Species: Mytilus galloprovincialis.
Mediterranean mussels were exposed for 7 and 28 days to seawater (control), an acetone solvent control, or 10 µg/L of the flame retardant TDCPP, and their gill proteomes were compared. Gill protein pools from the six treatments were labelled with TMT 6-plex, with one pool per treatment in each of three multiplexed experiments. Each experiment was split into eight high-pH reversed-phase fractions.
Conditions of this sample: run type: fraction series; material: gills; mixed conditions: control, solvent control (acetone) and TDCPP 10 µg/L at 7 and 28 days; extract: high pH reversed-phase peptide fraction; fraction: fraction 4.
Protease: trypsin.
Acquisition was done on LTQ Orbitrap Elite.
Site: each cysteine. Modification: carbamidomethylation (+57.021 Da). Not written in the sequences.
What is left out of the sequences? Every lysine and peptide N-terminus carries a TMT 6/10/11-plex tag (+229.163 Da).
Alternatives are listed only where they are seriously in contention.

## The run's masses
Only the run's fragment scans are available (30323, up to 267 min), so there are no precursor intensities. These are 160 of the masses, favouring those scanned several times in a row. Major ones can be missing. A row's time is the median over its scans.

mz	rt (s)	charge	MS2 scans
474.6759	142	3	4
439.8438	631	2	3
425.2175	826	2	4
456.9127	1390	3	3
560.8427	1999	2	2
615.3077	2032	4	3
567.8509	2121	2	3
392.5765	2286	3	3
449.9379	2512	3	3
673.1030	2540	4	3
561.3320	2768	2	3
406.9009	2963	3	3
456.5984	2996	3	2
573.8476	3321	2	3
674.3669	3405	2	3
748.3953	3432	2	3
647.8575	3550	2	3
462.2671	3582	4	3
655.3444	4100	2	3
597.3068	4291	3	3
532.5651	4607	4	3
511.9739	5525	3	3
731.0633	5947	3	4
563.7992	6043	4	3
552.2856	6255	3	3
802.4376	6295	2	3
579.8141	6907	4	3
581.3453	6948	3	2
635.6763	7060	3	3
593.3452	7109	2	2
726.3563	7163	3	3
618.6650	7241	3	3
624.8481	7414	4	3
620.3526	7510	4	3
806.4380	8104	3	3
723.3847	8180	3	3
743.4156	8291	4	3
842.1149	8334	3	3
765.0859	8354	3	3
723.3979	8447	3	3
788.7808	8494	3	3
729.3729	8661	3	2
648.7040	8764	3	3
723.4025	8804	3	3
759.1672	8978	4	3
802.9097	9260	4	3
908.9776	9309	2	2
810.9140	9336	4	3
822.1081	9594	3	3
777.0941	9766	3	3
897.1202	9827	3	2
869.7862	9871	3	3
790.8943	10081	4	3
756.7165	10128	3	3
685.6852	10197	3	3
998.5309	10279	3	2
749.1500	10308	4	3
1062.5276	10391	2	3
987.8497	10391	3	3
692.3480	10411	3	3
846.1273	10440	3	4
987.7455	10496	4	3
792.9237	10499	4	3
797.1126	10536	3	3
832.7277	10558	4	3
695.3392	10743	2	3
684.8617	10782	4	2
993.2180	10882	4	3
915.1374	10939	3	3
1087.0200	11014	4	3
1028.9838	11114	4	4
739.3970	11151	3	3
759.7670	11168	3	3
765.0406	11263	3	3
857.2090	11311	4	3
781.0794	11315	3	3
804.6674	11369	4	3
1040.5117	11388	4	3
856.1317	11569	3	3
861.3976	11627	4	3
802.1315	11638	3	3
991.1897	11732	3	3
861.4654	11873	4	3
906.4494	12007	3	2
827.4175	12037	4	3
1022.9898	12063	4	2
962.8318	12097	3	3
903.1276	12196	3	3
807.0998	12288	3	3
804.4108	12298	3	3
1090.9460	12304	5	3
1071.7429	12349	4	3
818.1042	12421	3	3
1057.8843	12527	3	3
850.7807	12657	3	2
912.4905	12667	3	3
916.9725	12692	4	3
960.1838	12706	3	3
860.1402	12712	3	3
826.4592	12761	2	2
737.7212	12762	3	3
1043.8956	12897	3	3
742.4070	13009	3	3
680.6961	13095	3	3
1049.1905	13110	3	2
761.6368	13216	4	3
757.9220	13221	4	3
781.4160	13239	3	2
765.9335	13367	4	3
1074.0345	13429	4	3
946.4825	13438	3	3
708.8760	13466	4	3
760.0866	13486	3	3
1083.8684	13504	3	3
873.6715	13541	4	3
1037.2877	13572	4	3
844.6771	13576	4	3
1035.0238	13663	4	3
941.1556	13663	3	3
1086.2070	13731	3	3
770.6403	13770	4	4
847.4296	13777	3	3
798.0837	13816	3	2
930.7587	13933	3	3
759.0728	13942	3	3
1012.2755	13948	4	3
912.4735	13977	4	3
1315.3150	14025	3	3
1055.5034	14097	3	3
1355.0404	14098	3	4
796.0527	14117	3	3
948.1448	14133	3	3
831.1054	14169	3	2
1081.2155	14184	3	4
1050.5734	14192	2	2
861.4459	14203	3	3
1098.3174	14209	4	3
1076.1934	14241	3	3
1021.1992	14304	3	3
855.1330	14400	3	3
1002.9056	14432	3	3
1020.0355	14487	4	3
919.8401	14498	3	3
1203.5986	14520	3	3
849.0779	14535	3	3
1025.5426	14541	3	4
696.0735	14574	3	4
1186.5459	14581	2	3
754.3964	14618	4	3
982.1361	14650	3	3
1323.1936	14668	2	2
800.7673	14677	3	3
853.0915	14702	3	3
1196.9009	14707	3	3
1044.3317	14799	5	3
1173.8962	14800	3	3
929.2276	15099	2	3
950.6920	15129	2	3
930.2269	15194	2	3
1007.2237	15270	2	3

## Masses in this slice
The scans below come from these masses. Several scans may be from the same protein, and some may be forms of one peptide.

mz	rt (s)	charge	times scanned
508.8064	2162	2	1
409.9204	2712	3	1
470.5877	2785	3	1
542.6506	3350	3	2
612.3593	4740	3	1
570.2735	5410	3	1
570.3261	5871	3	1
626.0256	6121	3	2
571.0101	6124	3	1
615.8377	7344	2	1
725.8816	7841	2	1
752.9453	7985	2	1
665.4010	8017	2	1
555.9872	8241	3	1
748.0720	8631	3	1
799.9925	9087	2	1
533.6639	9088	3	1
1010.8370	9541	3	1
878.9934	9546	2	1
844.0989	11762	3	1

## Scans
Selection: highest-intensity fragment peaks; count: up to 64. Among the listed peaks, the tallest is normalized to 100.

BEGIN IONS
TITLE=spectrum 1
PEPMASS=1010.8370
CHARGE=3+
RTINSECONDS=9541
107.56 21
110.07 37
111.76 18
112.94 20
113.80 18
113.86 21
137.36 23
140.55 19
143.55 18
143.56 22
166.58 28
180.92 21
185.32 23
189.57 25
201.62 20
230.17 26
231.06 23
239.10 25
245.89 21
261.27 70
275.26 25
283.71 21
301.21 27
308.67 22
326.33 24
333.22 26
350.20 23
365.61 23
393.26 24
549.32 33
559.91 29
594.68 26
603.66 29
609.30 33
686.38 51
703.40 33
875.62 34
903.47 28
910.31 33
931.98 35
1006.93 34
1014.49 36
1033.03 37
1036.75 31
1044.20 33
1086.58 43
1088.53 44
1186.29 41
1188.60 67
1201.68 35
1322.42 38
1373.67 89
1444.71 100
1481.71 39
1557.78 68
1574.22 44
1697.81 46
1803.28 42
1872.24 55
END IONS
Peptide: YVGHCLEAANELAGQGVECEVINLR 90%
Source protein: Pyruvate dehydrogenase E1 component subunit beta (MGAL_10B004524, A0A8B6FHZ6)
Explained peaks: y7 (903.47); y10 (1188.60); y12 (1373.67); y13 (1444.71); y14 (1557.78); b3 (549.32); b4 (686.38); b7 (1088.53); y8-H2O (1014.49); b14-NH3 (1697.81); Imm-H (110.07); tag ion (230.17)

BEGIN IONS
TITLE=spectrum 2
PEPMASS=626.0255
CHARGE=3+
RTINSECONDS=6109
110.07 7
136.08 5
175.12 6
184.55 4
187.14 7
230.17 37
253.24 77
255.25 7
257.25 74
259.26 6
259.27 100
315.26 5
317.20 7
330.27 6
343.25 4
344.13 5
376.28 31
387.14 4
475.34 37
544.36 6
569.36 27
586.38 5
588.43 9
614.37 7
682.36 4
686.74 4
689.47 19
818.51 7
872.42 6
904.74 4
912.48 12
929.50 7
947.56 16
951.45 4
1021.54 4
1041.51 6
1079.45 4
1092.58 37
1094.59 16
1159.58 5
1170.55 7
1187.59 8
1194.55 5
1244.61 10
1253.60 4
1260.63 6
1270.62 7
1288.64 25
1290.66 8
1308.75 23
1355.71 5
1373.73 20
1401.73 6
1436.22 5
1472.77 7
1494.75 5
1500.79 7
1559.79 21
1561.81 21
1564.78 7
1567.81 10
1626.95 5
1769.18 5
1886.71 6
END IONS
Peptide: SIRPMDEETIVK 99%
Source protein: Pyruvate dehydrogenase E1 component subunit beta (MGAL_10B004524, A0A8B6FHZ6)
Explained peaks: y1 (376.28); y2 (475.34); y3 (588.43); y4 (689.47); y5 (818.51); y6 (947.56); y9 (1290.66); b1 (317.20); b3 (586.38); b6 (929.50); b8 (1187.59); b9 (1288.64); b10 (1401.73); b11 (1500.79); b3-NH3 (569.36); b6-NH3 (912.48); b7-NH3 (1041.51); b9-H2O (1270.62); a9 (1260.63); a10 (1373.73); internal PMD (344.13); tag ion (230.17)

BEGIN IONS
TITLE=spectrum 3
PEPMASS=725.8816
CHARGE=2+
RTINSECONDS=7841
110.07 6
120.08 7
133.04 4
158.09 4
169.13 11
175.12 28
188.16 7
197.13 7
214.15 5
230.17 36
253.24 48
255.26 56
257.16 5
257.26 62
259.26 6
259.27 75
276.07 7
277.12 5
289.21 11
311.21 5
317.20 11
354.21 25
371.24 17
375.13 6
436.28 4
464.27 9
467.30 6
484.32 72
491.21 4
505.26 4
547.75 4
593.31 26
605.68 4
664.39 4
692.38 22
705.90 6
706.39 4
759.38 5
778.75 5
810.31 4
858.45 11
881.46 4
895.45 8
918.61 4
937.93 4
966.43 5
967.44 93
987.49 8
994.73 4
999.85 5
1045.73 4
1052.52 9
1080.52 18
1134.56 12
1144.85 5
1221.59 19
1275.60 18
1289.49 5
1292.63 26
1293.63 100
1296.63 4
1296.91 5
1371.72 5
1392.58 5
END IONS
Peptide: SFEVCDLPVR 99%
Source protein: Beta'-coat protein (MGAL_10B047961, A0A8B6CNW7)
Explained peaks: y1 (175.12); y3 (371.24); y4 (484.32); y6 (759.38); y7 (858.45); y8 (987.49); y9 (1134.56); b1 (317.20); b2 (464.27); b3 (593.31); b4 (692.38); b6 (967.44); b7 (1080.52); y1-NH3 (158.09); y2-NH3 (257.16); y3-NH3 (354.21); y4-NH3 (467.30); a1 (289.21); a2 (436.28); a4 (664.39); a7 (1052.52); internal VCD (375.13); Imm-F (120.08); Imm-C(cam) (133.04); tag ion (230.17)

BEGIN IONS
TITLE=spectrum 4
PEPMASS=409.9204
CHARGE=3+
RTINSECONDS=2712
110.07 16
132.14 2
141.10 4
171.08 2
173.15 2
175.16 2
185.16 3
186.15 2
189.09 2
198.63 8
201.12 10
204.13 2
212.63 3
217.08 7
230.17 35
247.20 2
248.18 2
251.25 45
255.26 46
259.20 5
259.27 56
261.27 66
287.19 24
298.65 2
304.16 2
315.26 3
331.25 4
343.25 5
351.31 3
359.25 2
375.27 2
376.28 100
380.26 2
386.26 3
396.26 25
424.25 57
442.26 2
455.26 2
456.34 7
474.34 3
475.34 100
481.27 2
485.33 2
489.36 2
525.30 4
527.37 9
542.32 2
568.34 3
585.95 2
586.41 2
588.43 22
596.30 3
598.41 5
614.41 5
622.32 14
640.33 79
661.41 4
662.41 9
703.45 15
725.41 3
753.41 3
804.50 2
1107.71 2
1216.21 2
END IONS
Peptide: GHTDIVK 75%; alternatively GHTDLVK 25%
Source protein: CARD domain-containing protein (MGAL_10B057260, A0A8B6DBV6)
Explained peaks (best match): y1 (376.28); y2 (475.34); y3 (588.43); y4 (703.45); y5 (804.50); b1 (287.19); b2 (424.25); b2²⁺ (212.63); b3 (525.30); b4 (640.33); b5 (753.41); y1-NH3 (359.25); b4-H2O (622.32); a1 (259.20); a2 (396.26); a5 (725.41); internal TD-CO (189.09); internal TD (217.08); Imm-H (110.07); tag ion (230.17)

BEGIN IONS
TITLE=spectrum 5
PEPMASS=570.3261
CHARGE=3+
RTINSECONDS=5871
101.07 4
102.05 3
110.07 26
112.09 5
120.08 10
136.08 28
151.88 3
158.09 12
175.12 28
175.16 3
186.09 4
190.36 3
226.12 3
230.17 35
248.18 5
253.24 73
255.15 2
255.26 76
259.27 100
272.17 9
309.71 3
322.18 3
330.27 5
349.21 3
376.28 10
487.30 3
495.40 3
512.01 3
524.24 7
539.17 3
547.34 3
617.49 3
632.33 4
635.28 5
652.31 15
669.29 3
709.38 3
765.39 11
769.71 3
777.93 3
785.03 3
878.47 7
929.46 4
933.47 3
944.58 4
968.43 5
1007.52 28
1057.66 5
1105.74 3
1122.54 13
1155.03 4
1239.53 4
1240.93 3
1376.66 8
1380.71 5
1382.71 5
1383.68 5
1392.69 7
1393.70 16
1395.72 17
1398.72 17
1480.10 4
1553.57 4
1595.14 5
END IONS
Peptide: KDELLQGYER 99%
Source protein: FHA domain-containing protein (MGAL_10B009428, A0A8B6FS94)
Explained peaks: y1 (175.12); y4 (524.24); y5 (652.31); y6 (765.39); y7 (878.47); y8 (1007.52); y9 (1122.54); b4 (944.58); b5 (1057.66); y1-NH3 (158.09); y5-NH3 (635.28); Imm-Q (101.07); Imm-E (102.05); Imm-R-NH3 (112.09); Imm-Y (136.08); tag ion (230.17)

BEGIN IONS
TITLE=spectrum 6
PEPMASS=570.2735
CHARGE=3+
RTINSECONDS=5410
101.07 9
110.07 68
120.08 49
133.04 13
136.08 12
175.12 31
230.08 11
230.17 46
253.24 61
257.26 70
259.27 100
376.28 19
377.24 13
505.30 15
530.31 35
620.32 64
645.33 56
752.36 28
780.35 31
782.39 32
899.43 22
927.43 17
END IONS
Peptide: FQDCFHDNIQR 99%
Source protein: Usherin (MGAL_10B001837, A0A8B6G9Z6)
Explained peaks: y1 (175.12); y4 (530.31); y5 (645.33); y6 (782.39); b1 (377.24); b2 (505.30); b3 (620.32); b4 (780.35); b5 (927.43); a4 (752.36); a5 (899.43); internal DN (230.08); Imm-Q (101.07); Imm-H (110.07); Imm-F (120.08); Imm-C(cam) (133.04); tag ion (230.17)

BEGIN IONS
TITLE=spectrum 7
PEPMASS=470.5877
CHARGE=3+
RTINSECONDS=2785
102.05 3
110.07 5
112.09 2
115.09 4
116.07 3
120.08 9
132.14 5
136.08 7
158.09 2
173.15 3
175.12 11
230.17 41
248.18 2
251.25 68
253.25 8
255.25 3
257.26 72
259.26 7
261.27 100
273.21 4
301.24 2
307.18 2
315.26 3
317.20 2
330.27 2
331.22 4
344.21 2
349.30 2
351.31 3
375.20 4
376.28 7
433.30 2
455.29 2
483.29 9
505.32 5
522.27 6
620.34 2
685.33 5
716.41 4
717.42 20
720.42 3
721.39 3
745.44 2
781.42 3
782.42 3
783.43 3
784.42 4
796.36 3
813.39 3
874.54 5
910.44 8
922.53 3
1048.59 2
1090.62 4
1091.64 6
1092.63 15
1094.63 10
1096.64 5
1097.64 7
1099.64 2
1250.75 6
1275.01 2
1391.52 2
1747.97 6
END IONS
Peptide: NRPQYFAER 90%
Source protein: Annexin (MGAL_10B036315, A0A8B6HKX6)
Explained peaks: y1 (175.12); y3 (375.20); y4 (522.27); y5 (685.33); y6 (813.39); y7 (910.44); b1 (344.21); y1-NH3 (158.09); y6-NH3 (796.36); b2-NH3 (483.29); Imm-E (102.05); Imm-R-NH3 (112.09); Imm-F (120.08); Imm-Y (136.08); tag ion (230.17)

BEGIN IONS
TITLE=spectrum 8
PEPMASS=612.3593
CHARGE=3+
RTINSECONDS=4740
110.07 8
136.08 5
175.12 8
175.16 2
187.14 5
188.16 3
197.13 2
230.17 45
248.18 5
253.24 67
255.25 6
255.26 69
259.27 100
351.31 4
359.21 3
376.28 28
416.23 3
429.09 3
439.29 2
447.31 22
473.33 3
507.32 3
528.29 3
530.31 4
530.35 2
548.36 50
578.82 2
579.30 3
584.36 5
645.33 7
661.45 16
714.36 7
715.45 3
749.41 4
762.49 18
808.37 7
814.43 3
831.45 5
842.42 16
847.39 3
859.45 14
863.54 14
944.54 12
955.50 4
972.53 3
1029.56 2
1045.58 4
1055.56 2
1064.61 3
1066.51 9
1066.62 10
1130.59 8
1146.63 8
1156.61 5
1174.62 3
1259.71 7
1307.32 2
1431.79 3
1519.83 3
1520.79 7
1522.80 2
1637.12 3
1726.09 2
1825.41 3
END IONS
Peptide: ERDTQITTITAK 99%
Source protein: FHA domain-containing protein (MGAL_10B009428, A0A8B6FS94)
Explained peaks: y1 (376.28); y2 (447.31); y3 (548.36); y4 (661.45); y5 (762.49); y6 (863.54); b1 (359.21); b5 (859.45); b6 (972.53); b8 (1174.62); y3-H2O (530.35); b4-NH3 (714.36); b5-NH3 (842.42); b6-NH3 (955.50); b7-H2O (1055.56); b7-H2O²⁺ (528.29); b8-H2O (1156.61); b8-H2O²⁺ (578.82); b8-NH3²⁺ (579.30); a5 (831.45); a6 (944.54); a8 (1146.63); tag ion (230.17)

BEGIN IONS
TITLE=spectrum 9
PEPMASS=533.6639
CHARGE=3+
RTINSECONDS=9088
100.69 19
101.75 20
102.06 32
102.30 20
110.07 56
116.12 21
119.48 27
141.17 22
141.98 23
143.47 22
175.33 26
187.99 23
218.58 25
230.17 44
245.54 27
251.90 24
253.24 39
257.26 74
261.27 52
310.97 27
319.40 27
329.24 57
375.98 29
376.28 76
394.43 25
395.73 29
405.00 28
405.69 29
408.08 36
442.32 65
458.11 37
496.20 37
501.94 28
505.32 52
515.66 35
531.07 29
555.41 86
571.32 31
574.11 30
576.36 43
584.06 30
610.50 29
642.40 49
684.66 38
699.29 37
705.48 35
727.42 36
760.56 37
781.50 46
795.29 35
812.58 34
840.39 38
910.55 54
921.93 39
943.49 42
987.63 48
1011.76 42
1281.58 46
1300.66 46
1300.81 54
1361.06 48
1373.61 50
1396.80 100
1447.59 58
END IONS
Peptide: VLLPEEIAEK 99%
Source protein: FHA domain-containing protein (MGAL_10B009428, A0A8B6FS94)
Explained peaks: y1 (376.28); y2 (505.32); y3 (576.36); b1 (329.24); b2 (442.32); b3 (555.41); b5 (781.50); b6 (910.55); Imm-E (102.06); tag ion (230.17)

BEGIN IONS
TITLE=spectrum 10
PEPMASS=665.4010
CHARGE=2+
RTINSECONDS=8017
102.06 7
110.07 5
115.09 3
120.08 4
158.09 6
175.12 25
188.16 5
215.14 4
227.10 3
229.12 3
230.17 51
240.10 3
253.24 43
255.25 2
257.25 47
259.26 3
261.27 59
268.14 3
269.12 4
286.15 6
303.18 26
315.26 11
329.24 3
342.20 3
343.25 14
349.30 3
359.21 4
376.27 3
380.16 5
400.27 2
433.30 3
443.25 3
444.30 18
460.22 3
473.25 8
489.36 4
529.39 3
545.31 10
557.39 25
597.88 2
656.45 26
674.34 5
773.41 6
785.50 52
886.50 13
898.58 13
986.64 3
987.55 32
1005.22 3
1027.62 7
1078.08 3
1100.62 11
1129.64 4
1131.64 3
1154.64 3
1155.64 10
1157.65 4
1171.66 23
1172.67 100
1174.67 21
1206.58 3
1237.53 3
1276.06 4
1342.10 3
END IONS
Peptide: LTIVELEQR 99%
Source protein: FHA domain-containing protein (MGAL_10B009428, A0A8B6FS94)
Explained peaks: y1 (175.12); y2 (303.18); y4 (545.31); y5 (674.34); y6 (773.41); y7 (886.50); y8 (987.55); b1 (343.25); b2 (444.30); b3 (557.39); b4 (656.45); b5 (785.50); b6 (898.58); b7 (1027.62); y1-NH3 (158.09); y2-NH3 (286.15); a1 (315.26); a3 (529.39); internal IVE (342.20); internal TIVE (443.25); Imm-E (102.06); tag ion (230.17)

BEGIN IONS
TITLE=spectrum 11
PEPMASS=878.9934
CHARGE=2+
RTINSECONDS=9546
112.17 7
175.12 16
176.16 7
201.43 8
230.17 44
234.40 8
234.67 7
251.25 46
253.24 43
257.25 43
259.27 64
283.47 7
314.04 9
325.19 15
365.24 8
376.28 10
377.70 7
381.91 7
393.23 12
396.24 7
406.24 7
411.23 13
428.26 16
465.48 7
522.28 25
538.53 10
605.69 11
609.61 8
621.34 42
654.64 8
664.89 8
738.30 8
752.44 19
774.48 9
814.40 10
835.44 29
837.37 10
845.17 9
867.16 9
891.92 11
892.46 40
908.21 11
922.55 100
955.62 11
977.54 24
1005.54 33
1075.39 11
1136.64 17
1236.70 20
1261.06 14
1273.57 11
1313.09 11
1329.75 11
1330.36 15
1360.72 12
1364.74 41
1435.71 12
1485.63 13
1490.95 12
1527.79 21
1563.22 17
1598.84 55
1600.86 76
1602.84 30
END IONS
Peptide: YEVVDGLPLNPVGR 99%
Source protein: ADP-ribose pyrophosphatase (MGAL_10B033370, A0A8B6BNP6)
Explained peaks: y1 (175.12); y4 (428.26); y7 (752.44); y9 (922.55); y11 (1136.64); y13 (1364.74); b1 (393.23); b2 (522.28); b3 (621.34); b5 (835.44); b6 (892.46); b7 (1005.54); y4-NH3 (411.23); a1 (365.24); internal PLN (325.19); tag ion (230.17)

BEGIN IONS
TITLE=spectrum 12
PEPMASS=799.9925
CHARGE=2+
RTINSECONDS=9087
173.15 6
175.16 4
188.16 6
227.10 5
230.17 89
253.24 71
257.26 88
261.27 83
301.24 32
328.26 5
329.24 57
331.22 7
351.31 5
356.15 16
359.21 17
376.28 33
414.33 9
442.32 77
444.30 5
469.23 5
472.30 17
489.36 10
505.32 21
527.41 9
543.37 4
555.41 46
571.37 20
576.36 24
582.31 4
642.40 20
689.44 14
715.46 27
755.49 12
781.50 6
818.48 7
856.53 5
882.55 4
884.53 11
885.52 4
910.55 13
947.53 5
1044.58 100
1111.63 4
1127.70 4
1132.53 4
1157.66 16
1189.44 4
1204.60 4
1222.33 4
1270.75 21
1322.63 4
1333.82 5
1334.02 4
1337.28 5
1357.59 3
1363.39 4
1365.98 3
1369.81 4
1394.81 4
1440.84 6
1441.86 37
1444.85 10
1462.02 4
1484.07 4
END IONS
Same neutral mass as scan 9, in a different charge state and at about the same time. Recurring here: that scan's b1, b2, b3, b5, b6, y1, y2 and y3.
Peptide: VLLPEEIAEK 99%
Source protein: FHA domain-containing protein (MGAL_10B009428, A0A8B6FS94)
Explained peaks: y1 (376.28); y2 (505.32); y3 (576.36); y4 (689.44); y5 (818.48); y6 (947.53); y7 (1044.58); y8 (1157.66); y9 (1270.75); b1 (329.24); b2 (442.32); b3 (555.41); b5 (781.50); b6 (910.55); a1 (301.24); a2 (414.33); a3 (527.41); a6 (882.55); internal PE (227.10); internal PEE (356.15); internal LPEE (469.23); tag ion (230.17)

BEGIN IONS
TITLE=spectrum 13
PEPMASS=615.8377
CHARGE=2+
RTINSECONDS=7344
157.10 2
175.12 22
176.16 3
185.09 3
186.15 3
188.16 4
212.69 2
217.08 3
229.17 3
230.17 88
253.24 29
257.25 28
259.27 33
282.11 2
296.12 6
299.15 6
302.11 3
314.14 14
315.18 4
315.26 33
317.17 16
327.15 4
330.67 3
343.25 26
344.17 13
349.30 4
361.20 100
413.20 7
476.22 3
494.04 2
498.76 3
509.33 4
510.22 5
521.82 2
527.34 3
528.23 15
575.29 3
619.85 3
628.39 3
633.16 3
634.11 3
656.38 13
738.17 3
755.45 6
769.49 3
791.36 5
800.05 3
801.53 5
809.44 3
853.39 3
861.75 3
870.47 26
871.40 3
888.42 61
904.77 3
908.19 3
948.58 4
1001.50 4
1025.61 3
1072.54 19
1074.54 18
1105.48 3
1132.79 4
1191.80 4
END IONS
Peptide: IPSEVDWR 99%
Source protein: Cathepsin L (MGAL_10B040141, A0A8B6E8W0)
Explained peaks: y1 (175.12); y2 (361.20); y3 (476.22); y4 (575.29); y6 (791.36); y7 (888.42); b1 (343.25); b3 (527.34); b4 (656.38); b5 (755.45); b6 (870.47); y2-NH3 (344.17); y7-NH3 (871.40); b3-H2O (509.33); a1 (315.26); internal PS-CO (157.10); internal PS (185.09); internal SE (217.08); internal PSE-H2O (296.12); internal DW (302.11); internal PSE (314.14); internal PSEV (413.20); internal PSEVD (528.23); tag ion (230.17)

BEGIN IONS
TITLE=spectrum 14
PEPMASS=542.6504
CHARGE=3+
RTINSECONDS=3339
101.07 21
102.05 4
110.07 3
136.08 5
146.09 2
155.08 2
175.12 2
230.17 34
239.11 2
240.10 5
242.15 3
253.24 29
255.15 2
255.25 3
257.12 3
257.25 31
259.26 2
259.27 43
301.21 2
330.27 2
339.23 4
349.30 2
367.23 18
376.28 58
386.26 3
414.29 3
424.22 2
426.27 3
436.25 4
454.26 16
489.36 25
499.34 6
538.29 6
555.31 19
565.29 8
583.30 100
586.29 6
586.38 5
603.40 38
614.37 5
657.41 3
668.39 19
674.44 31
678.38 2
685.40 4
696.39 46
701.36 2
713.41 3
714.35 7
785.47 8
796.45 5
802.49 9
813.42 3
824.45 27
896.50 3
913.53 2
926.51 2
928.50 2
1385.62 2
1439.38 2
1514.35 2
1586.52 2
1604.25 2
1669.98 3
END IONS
Peptide: HSEIQQANIK 99%
Source protein: Beta'-coat protein (MGAL_10B047961, A0A8B6CNW7)
Explained peaks: y1 (376.28); y2 (489.36); y3 (603.40); y4 (674.44); y5 (802.49); b1 (367.23); b2 (454.26); b3 (583.30); b4 (696.39); b5 (824.45); y3-NH3 (586.38); y4-NH3 (657.41); y5-NH3 (785.47); y6-NH3 (913.53); b2-H2O (436.25); b3-H2O (565.29); b4-H2O (678.38); a1 (339.23); a2 (426.27); a3 (555.31); a4 (668.39); a5 (796.45); internal IQ (242.15); internal QQ (257.12); Imm-Q (101.07); Imm-E (102.05); Imm-H (110.07); tag ion (230.17)

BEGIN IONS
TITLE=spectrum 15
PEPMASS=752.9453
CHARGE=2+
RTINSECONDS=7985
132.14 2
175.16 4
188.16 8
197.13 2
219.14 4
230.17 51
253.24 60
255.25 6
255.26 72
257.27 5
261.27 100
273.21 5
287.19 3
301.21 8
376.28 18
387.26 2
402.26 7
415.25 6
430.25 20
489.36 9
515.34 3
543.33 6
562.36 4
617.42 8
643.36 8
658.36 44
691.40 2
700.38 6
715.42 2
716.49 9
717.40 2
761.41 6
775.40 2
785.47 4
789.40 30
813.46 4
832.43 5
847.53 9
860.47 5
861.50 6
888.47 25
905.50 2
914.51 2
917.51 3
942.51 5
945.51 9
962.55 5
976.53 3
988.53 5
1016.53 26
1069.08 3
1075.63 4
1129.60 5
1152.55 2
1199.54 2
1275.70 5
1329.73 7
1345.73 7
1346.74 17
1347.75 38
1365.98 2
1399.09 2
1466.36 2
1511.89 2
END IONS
Peptide: AEIDMVQIK 99%
Source protein: Annexin (MGAL_10B030904, A0A8B6CGX2)
Explained peaks: y1 (376.28); y2 (489.36); y3 (617.42); y4 (716.49); y5 (847.53); y6 (962.55); y7 (1075.63); b1 (301.21); b2 (430.25); b3 (543.33); b4 (658.36); b5 (789.40); b6 (888.47); b7 (1016.53); a1 (273.21); a2 (402.26); a3 (515.34); a5 (761.41); a6 (860.47); a7 (988.53); tag ion (230.17)

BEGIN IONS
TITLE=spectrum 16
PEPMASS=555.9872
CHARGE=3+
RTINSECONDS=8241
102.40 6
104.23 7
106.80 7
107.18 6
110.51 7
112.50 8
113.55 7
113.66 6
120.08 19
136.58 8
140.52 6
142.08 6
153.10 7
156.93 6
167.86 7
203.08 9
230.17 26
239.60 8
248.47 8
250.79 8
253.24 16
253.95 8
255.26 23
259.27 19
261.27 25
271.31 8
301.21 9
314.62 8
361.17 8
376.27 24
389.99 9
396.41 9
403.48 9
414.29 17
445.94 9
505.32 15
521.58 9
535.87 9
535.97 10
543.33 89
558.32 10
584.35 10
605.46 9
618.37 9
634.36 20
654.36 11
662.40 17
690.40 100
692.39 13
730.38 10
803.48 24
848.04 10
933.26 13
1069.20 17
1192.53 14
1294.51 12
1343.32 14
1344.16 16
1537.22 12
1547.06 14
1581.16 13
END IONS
Peptide: AIEFIATGEEK 99%
Source protein: GDP-L-fucose synthase (MGAL_10B027456, A0A8B6CCQ1)
Explained peaks: y1 (376.27); y2 (505.32); y3 (634.36); b1 (301.21); b2 (414.29); b3 (543.33); b4 (690.40); b5 (803.48); a4 (662.40); Imm-F (120.08); tag ion (230.17)

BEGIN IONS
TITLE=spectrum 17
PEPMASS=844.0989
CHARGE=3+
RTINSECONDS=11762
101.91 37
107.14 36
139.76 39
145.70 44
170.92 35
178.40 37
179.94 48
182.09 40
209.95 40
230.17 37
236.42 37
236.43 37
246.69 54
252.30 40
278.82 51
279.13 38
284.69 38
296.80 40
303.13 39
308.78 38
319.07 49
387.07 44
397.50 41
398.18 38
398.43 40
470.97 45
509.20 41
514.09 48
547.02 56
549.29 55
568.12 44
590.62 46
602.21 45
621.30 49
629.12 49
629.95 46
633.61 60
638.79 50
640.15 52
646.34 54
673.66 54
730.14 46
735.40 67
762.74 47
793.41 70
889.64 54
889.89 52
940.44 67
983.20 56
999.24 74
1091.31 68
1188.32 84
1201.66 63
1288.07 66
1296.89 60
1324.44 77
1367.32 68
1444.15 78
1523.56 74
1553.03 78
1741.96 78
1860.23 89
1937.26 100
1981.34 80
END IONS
Peptide: GFDPFM(ox)NLVVDESVEETK 90%
Source protein: Sm protein G (MGAL_10B008898, A0A8B6GT15)
Explained peaks: y4 (735.40); b3 (549.29); b4 (646.34); b5 (793.41); b6 (940.44); tag ion (230.17)

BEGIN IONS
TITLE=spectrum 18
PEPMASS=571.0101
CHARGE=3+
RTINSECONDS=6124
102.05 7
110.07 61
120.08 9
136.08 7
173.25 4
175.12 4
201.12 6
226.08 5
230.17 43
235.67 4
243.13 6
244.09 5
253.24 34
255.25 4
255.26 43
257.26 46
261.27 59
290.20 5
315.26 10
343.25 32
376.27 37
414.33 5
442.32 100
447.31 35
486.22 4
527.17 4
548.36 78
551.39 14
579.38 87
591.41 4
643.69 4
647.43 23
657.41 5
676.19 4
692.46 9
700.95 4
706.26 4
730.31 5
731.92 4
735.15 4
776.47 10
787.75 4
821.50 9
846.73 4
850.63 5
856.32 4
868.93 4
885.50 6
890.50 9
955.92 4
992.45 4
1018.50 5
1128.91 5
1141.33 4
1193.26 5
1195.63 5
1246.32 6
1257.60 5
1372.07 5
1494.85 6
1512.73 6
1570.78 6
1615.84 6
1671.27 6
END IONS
Peptide: IVHLENEVTAK 99%
Source protein: FHA domain-containing protein (MGAL_10B009428, A0A8B6FS94)
Explained peaks: y1 (376.27); y2 (447.31); y3 (548.36); y4 (647.43); y5 (776.47); b1 (343.25); b2 (442.32); b3 (579.38); b3²⁺ (290.20); b4 (692.46); b5 (821.50); a1 (315.26); a2 (414.33); a3 (551.39); internal VT (201.12); internal EN-H2O (226.08); internal LE (243.13); internal EN (244.09); internal LENE (486.22); Imm-E (102.05); Imm-H (110.07); tag ion (230.17)

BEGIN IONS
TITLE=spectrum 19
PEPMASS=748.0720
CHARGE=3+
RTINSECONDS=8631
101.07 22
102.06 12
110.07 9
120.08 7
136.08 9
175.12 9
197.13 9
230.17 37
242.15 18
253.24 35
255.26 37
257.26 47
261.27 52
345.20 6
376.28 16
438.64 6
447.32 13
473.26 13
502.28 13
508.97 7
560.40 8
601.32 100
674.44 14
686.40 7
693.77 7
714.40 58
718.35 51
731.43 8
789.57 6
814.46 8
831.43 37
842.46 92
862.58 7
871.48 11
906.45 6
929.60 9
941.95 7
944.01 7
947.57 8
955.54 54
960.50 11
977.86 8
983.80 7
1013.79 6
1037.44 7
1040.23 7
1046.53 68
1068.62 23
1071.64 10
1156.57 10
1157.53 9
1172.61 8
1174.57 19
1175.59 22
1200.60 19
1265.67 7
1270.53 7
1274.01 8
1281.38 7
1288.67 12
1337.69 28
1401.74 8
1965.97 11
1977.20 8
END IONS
Peptide: DQQIQLLQSQLSEAQQR 99%
Source protein: FHA domain-containing protein (MGAL_10B009428, A0A8B6FS94)
Explained peaks: y1 (175.12); y4 (502.28); y6 (718.35); y7 (831.43); y9 (1046.53); y10 (1174.57); b1 (345.20); b2 (473.26); b3 (601.32); b4 (714.40); b5 (842.46); b6 (955.54); b7 (1068.62); y10-H2O (1156.57); a4 (686.40); a5 (814.46); internal QI (242.15); Imm-Q (101.07); Imm-E (102.06); tag ion (230.17)

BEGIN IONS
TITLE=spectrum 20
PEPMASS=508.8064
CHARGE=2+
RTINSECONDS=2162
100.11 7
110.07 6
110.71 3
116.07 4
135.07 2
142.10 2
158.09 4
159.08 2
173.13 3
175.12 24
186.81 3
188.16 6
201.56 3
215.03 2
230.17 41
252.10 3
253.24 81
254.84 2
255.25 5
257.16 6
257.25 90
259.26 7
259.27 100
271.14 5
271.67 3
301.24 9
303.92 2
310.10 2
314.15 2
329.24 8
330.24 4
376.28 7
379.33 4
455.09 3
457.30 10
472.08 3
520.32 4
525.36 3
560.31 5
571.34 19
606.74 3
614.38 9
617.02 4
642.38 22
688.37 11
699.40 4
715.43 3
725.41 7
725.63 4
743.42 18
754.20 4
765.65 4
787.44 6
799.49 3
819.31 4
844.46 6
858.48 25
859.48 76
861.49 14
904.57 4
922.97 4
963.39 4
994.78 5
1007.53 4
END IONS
Peptide: VQNATVR 98%
Source protein: FHA domain-containing protein (MGAL_10B009428, A0A8B6FS94)
Explained peaks: y1 (175.12); y5 (560.31); y6 (688.37); b1 (329.24); b2 (457.30); b3 (571.34); b4 (642.38); b5 (743.42); y1-NH3 (158.09); y2-NH3 (257.16); b5-H2O (725.41); a1 (301.24); a4 (614.38); a5 (715.43); tag ion (230.17)

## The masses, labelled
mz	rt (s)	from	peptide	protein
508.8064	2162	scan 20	VQNATVR	FHA domain-containing protein (A0A8B6FS94)
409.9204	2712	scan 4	GHTDIVK (I or L uncertain)	CARD domain-containing protein (A0A8B6DBV6)
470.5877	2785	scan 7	NRPQYFAER	Annexin (A0A8B6HKX6)
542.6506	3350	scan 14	HSEIQQANIK	Beta'-coat protein (A0A8B6CNW7)
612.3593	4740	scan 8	ERDTQITTITAK	FHA domain-containing protein (A0A8B6FS94)
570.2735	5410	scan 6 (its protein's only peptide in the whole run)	FQDCFHDNIQR	Usherin (A0A8B6G9Z6) (rests on one peptide)
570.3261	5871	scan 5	KDELLQGYER	FHA domain-containing protein (A0A8B6FS94)
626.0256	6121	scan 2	SIRPMDEETIVK	Pyruvate dehydrogenase E1 component subunit beta (A0A8B6FHZ6)
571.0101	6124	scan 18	IVHLENEVTAK	FHA domain-containing protein (A0A8B6FS94)
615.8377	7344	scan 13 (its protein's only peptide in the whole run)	IPSEVDWR	Cathepsin L (A0A8B6E8W0) (rests on one peptide)
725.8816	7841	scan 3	SFEVCDLPVR	Beta'-coat protein (A0A8B6CNW7)
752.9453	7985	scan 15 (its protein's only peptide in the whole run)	AEIDMVQIK	Annexin (A0A8B6CGX2) (rests on one peptide)
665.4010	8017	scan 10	LTIVELEQR	FHA domain-containing protein (A0A8B6FS94)
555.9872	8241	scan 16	AIEFIATGEEK	GDP-L-fucose synthase (A0A8B6CCQ1)
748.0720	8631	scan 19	DQQIQLLQSQLSEAQQR	FHA domain-containing protein (A0A8B6FS94)
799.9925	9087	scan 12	VLLPEEIAEK	FHA domain-containing protein (A0A8B6FS94)
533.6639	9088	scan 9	VLLPEEIAEK	FHA domain-containing protein (A0A8B6FS94)
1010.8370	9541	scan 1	YVGHCLEAANELAGQGVECEVINLR	Pyruvate dehydrogenase E1 component subunit beta (A0A8B6FHZ6)
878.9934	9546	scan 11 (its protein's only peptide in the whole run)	YEVVDGLPLNPVGR	ADP-ribose pyrophosphatase (A0A8B6BNP6) (rests on one peptide)
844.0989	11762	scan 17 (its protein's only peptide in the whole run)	GFDPFM(ox)NLVVDESVEETK	Sm protein G (A0A8B6GT15) (rests on one peptide)

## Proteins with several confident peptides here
- Scans 1 and 2: 2 peptides of Pyruvate dehydrogenase E1 component subunit beta (MGAL_10B004524, A0A8B6FHZ6). These scans cover residues 247-283 of its 362 residues.
- Scans 3 and 14: 2 peptides of Beta'-coat protein (MGAL_10B047961, A0A8B6CNW7). These scans cover residues 52-61 and 319-328 of its 1488 residues.
- Scans 5, 8, 9, 10, 12, 18, 19 and 20: 7 peptides of FHA domain-containing protein (MGAL_10B009428, A0A8B6FS94). These scans cover residues 70-76, 272-288, 306-316, 341-350, 405-416, 793-801 and 1236-1245 of its 1391 residues.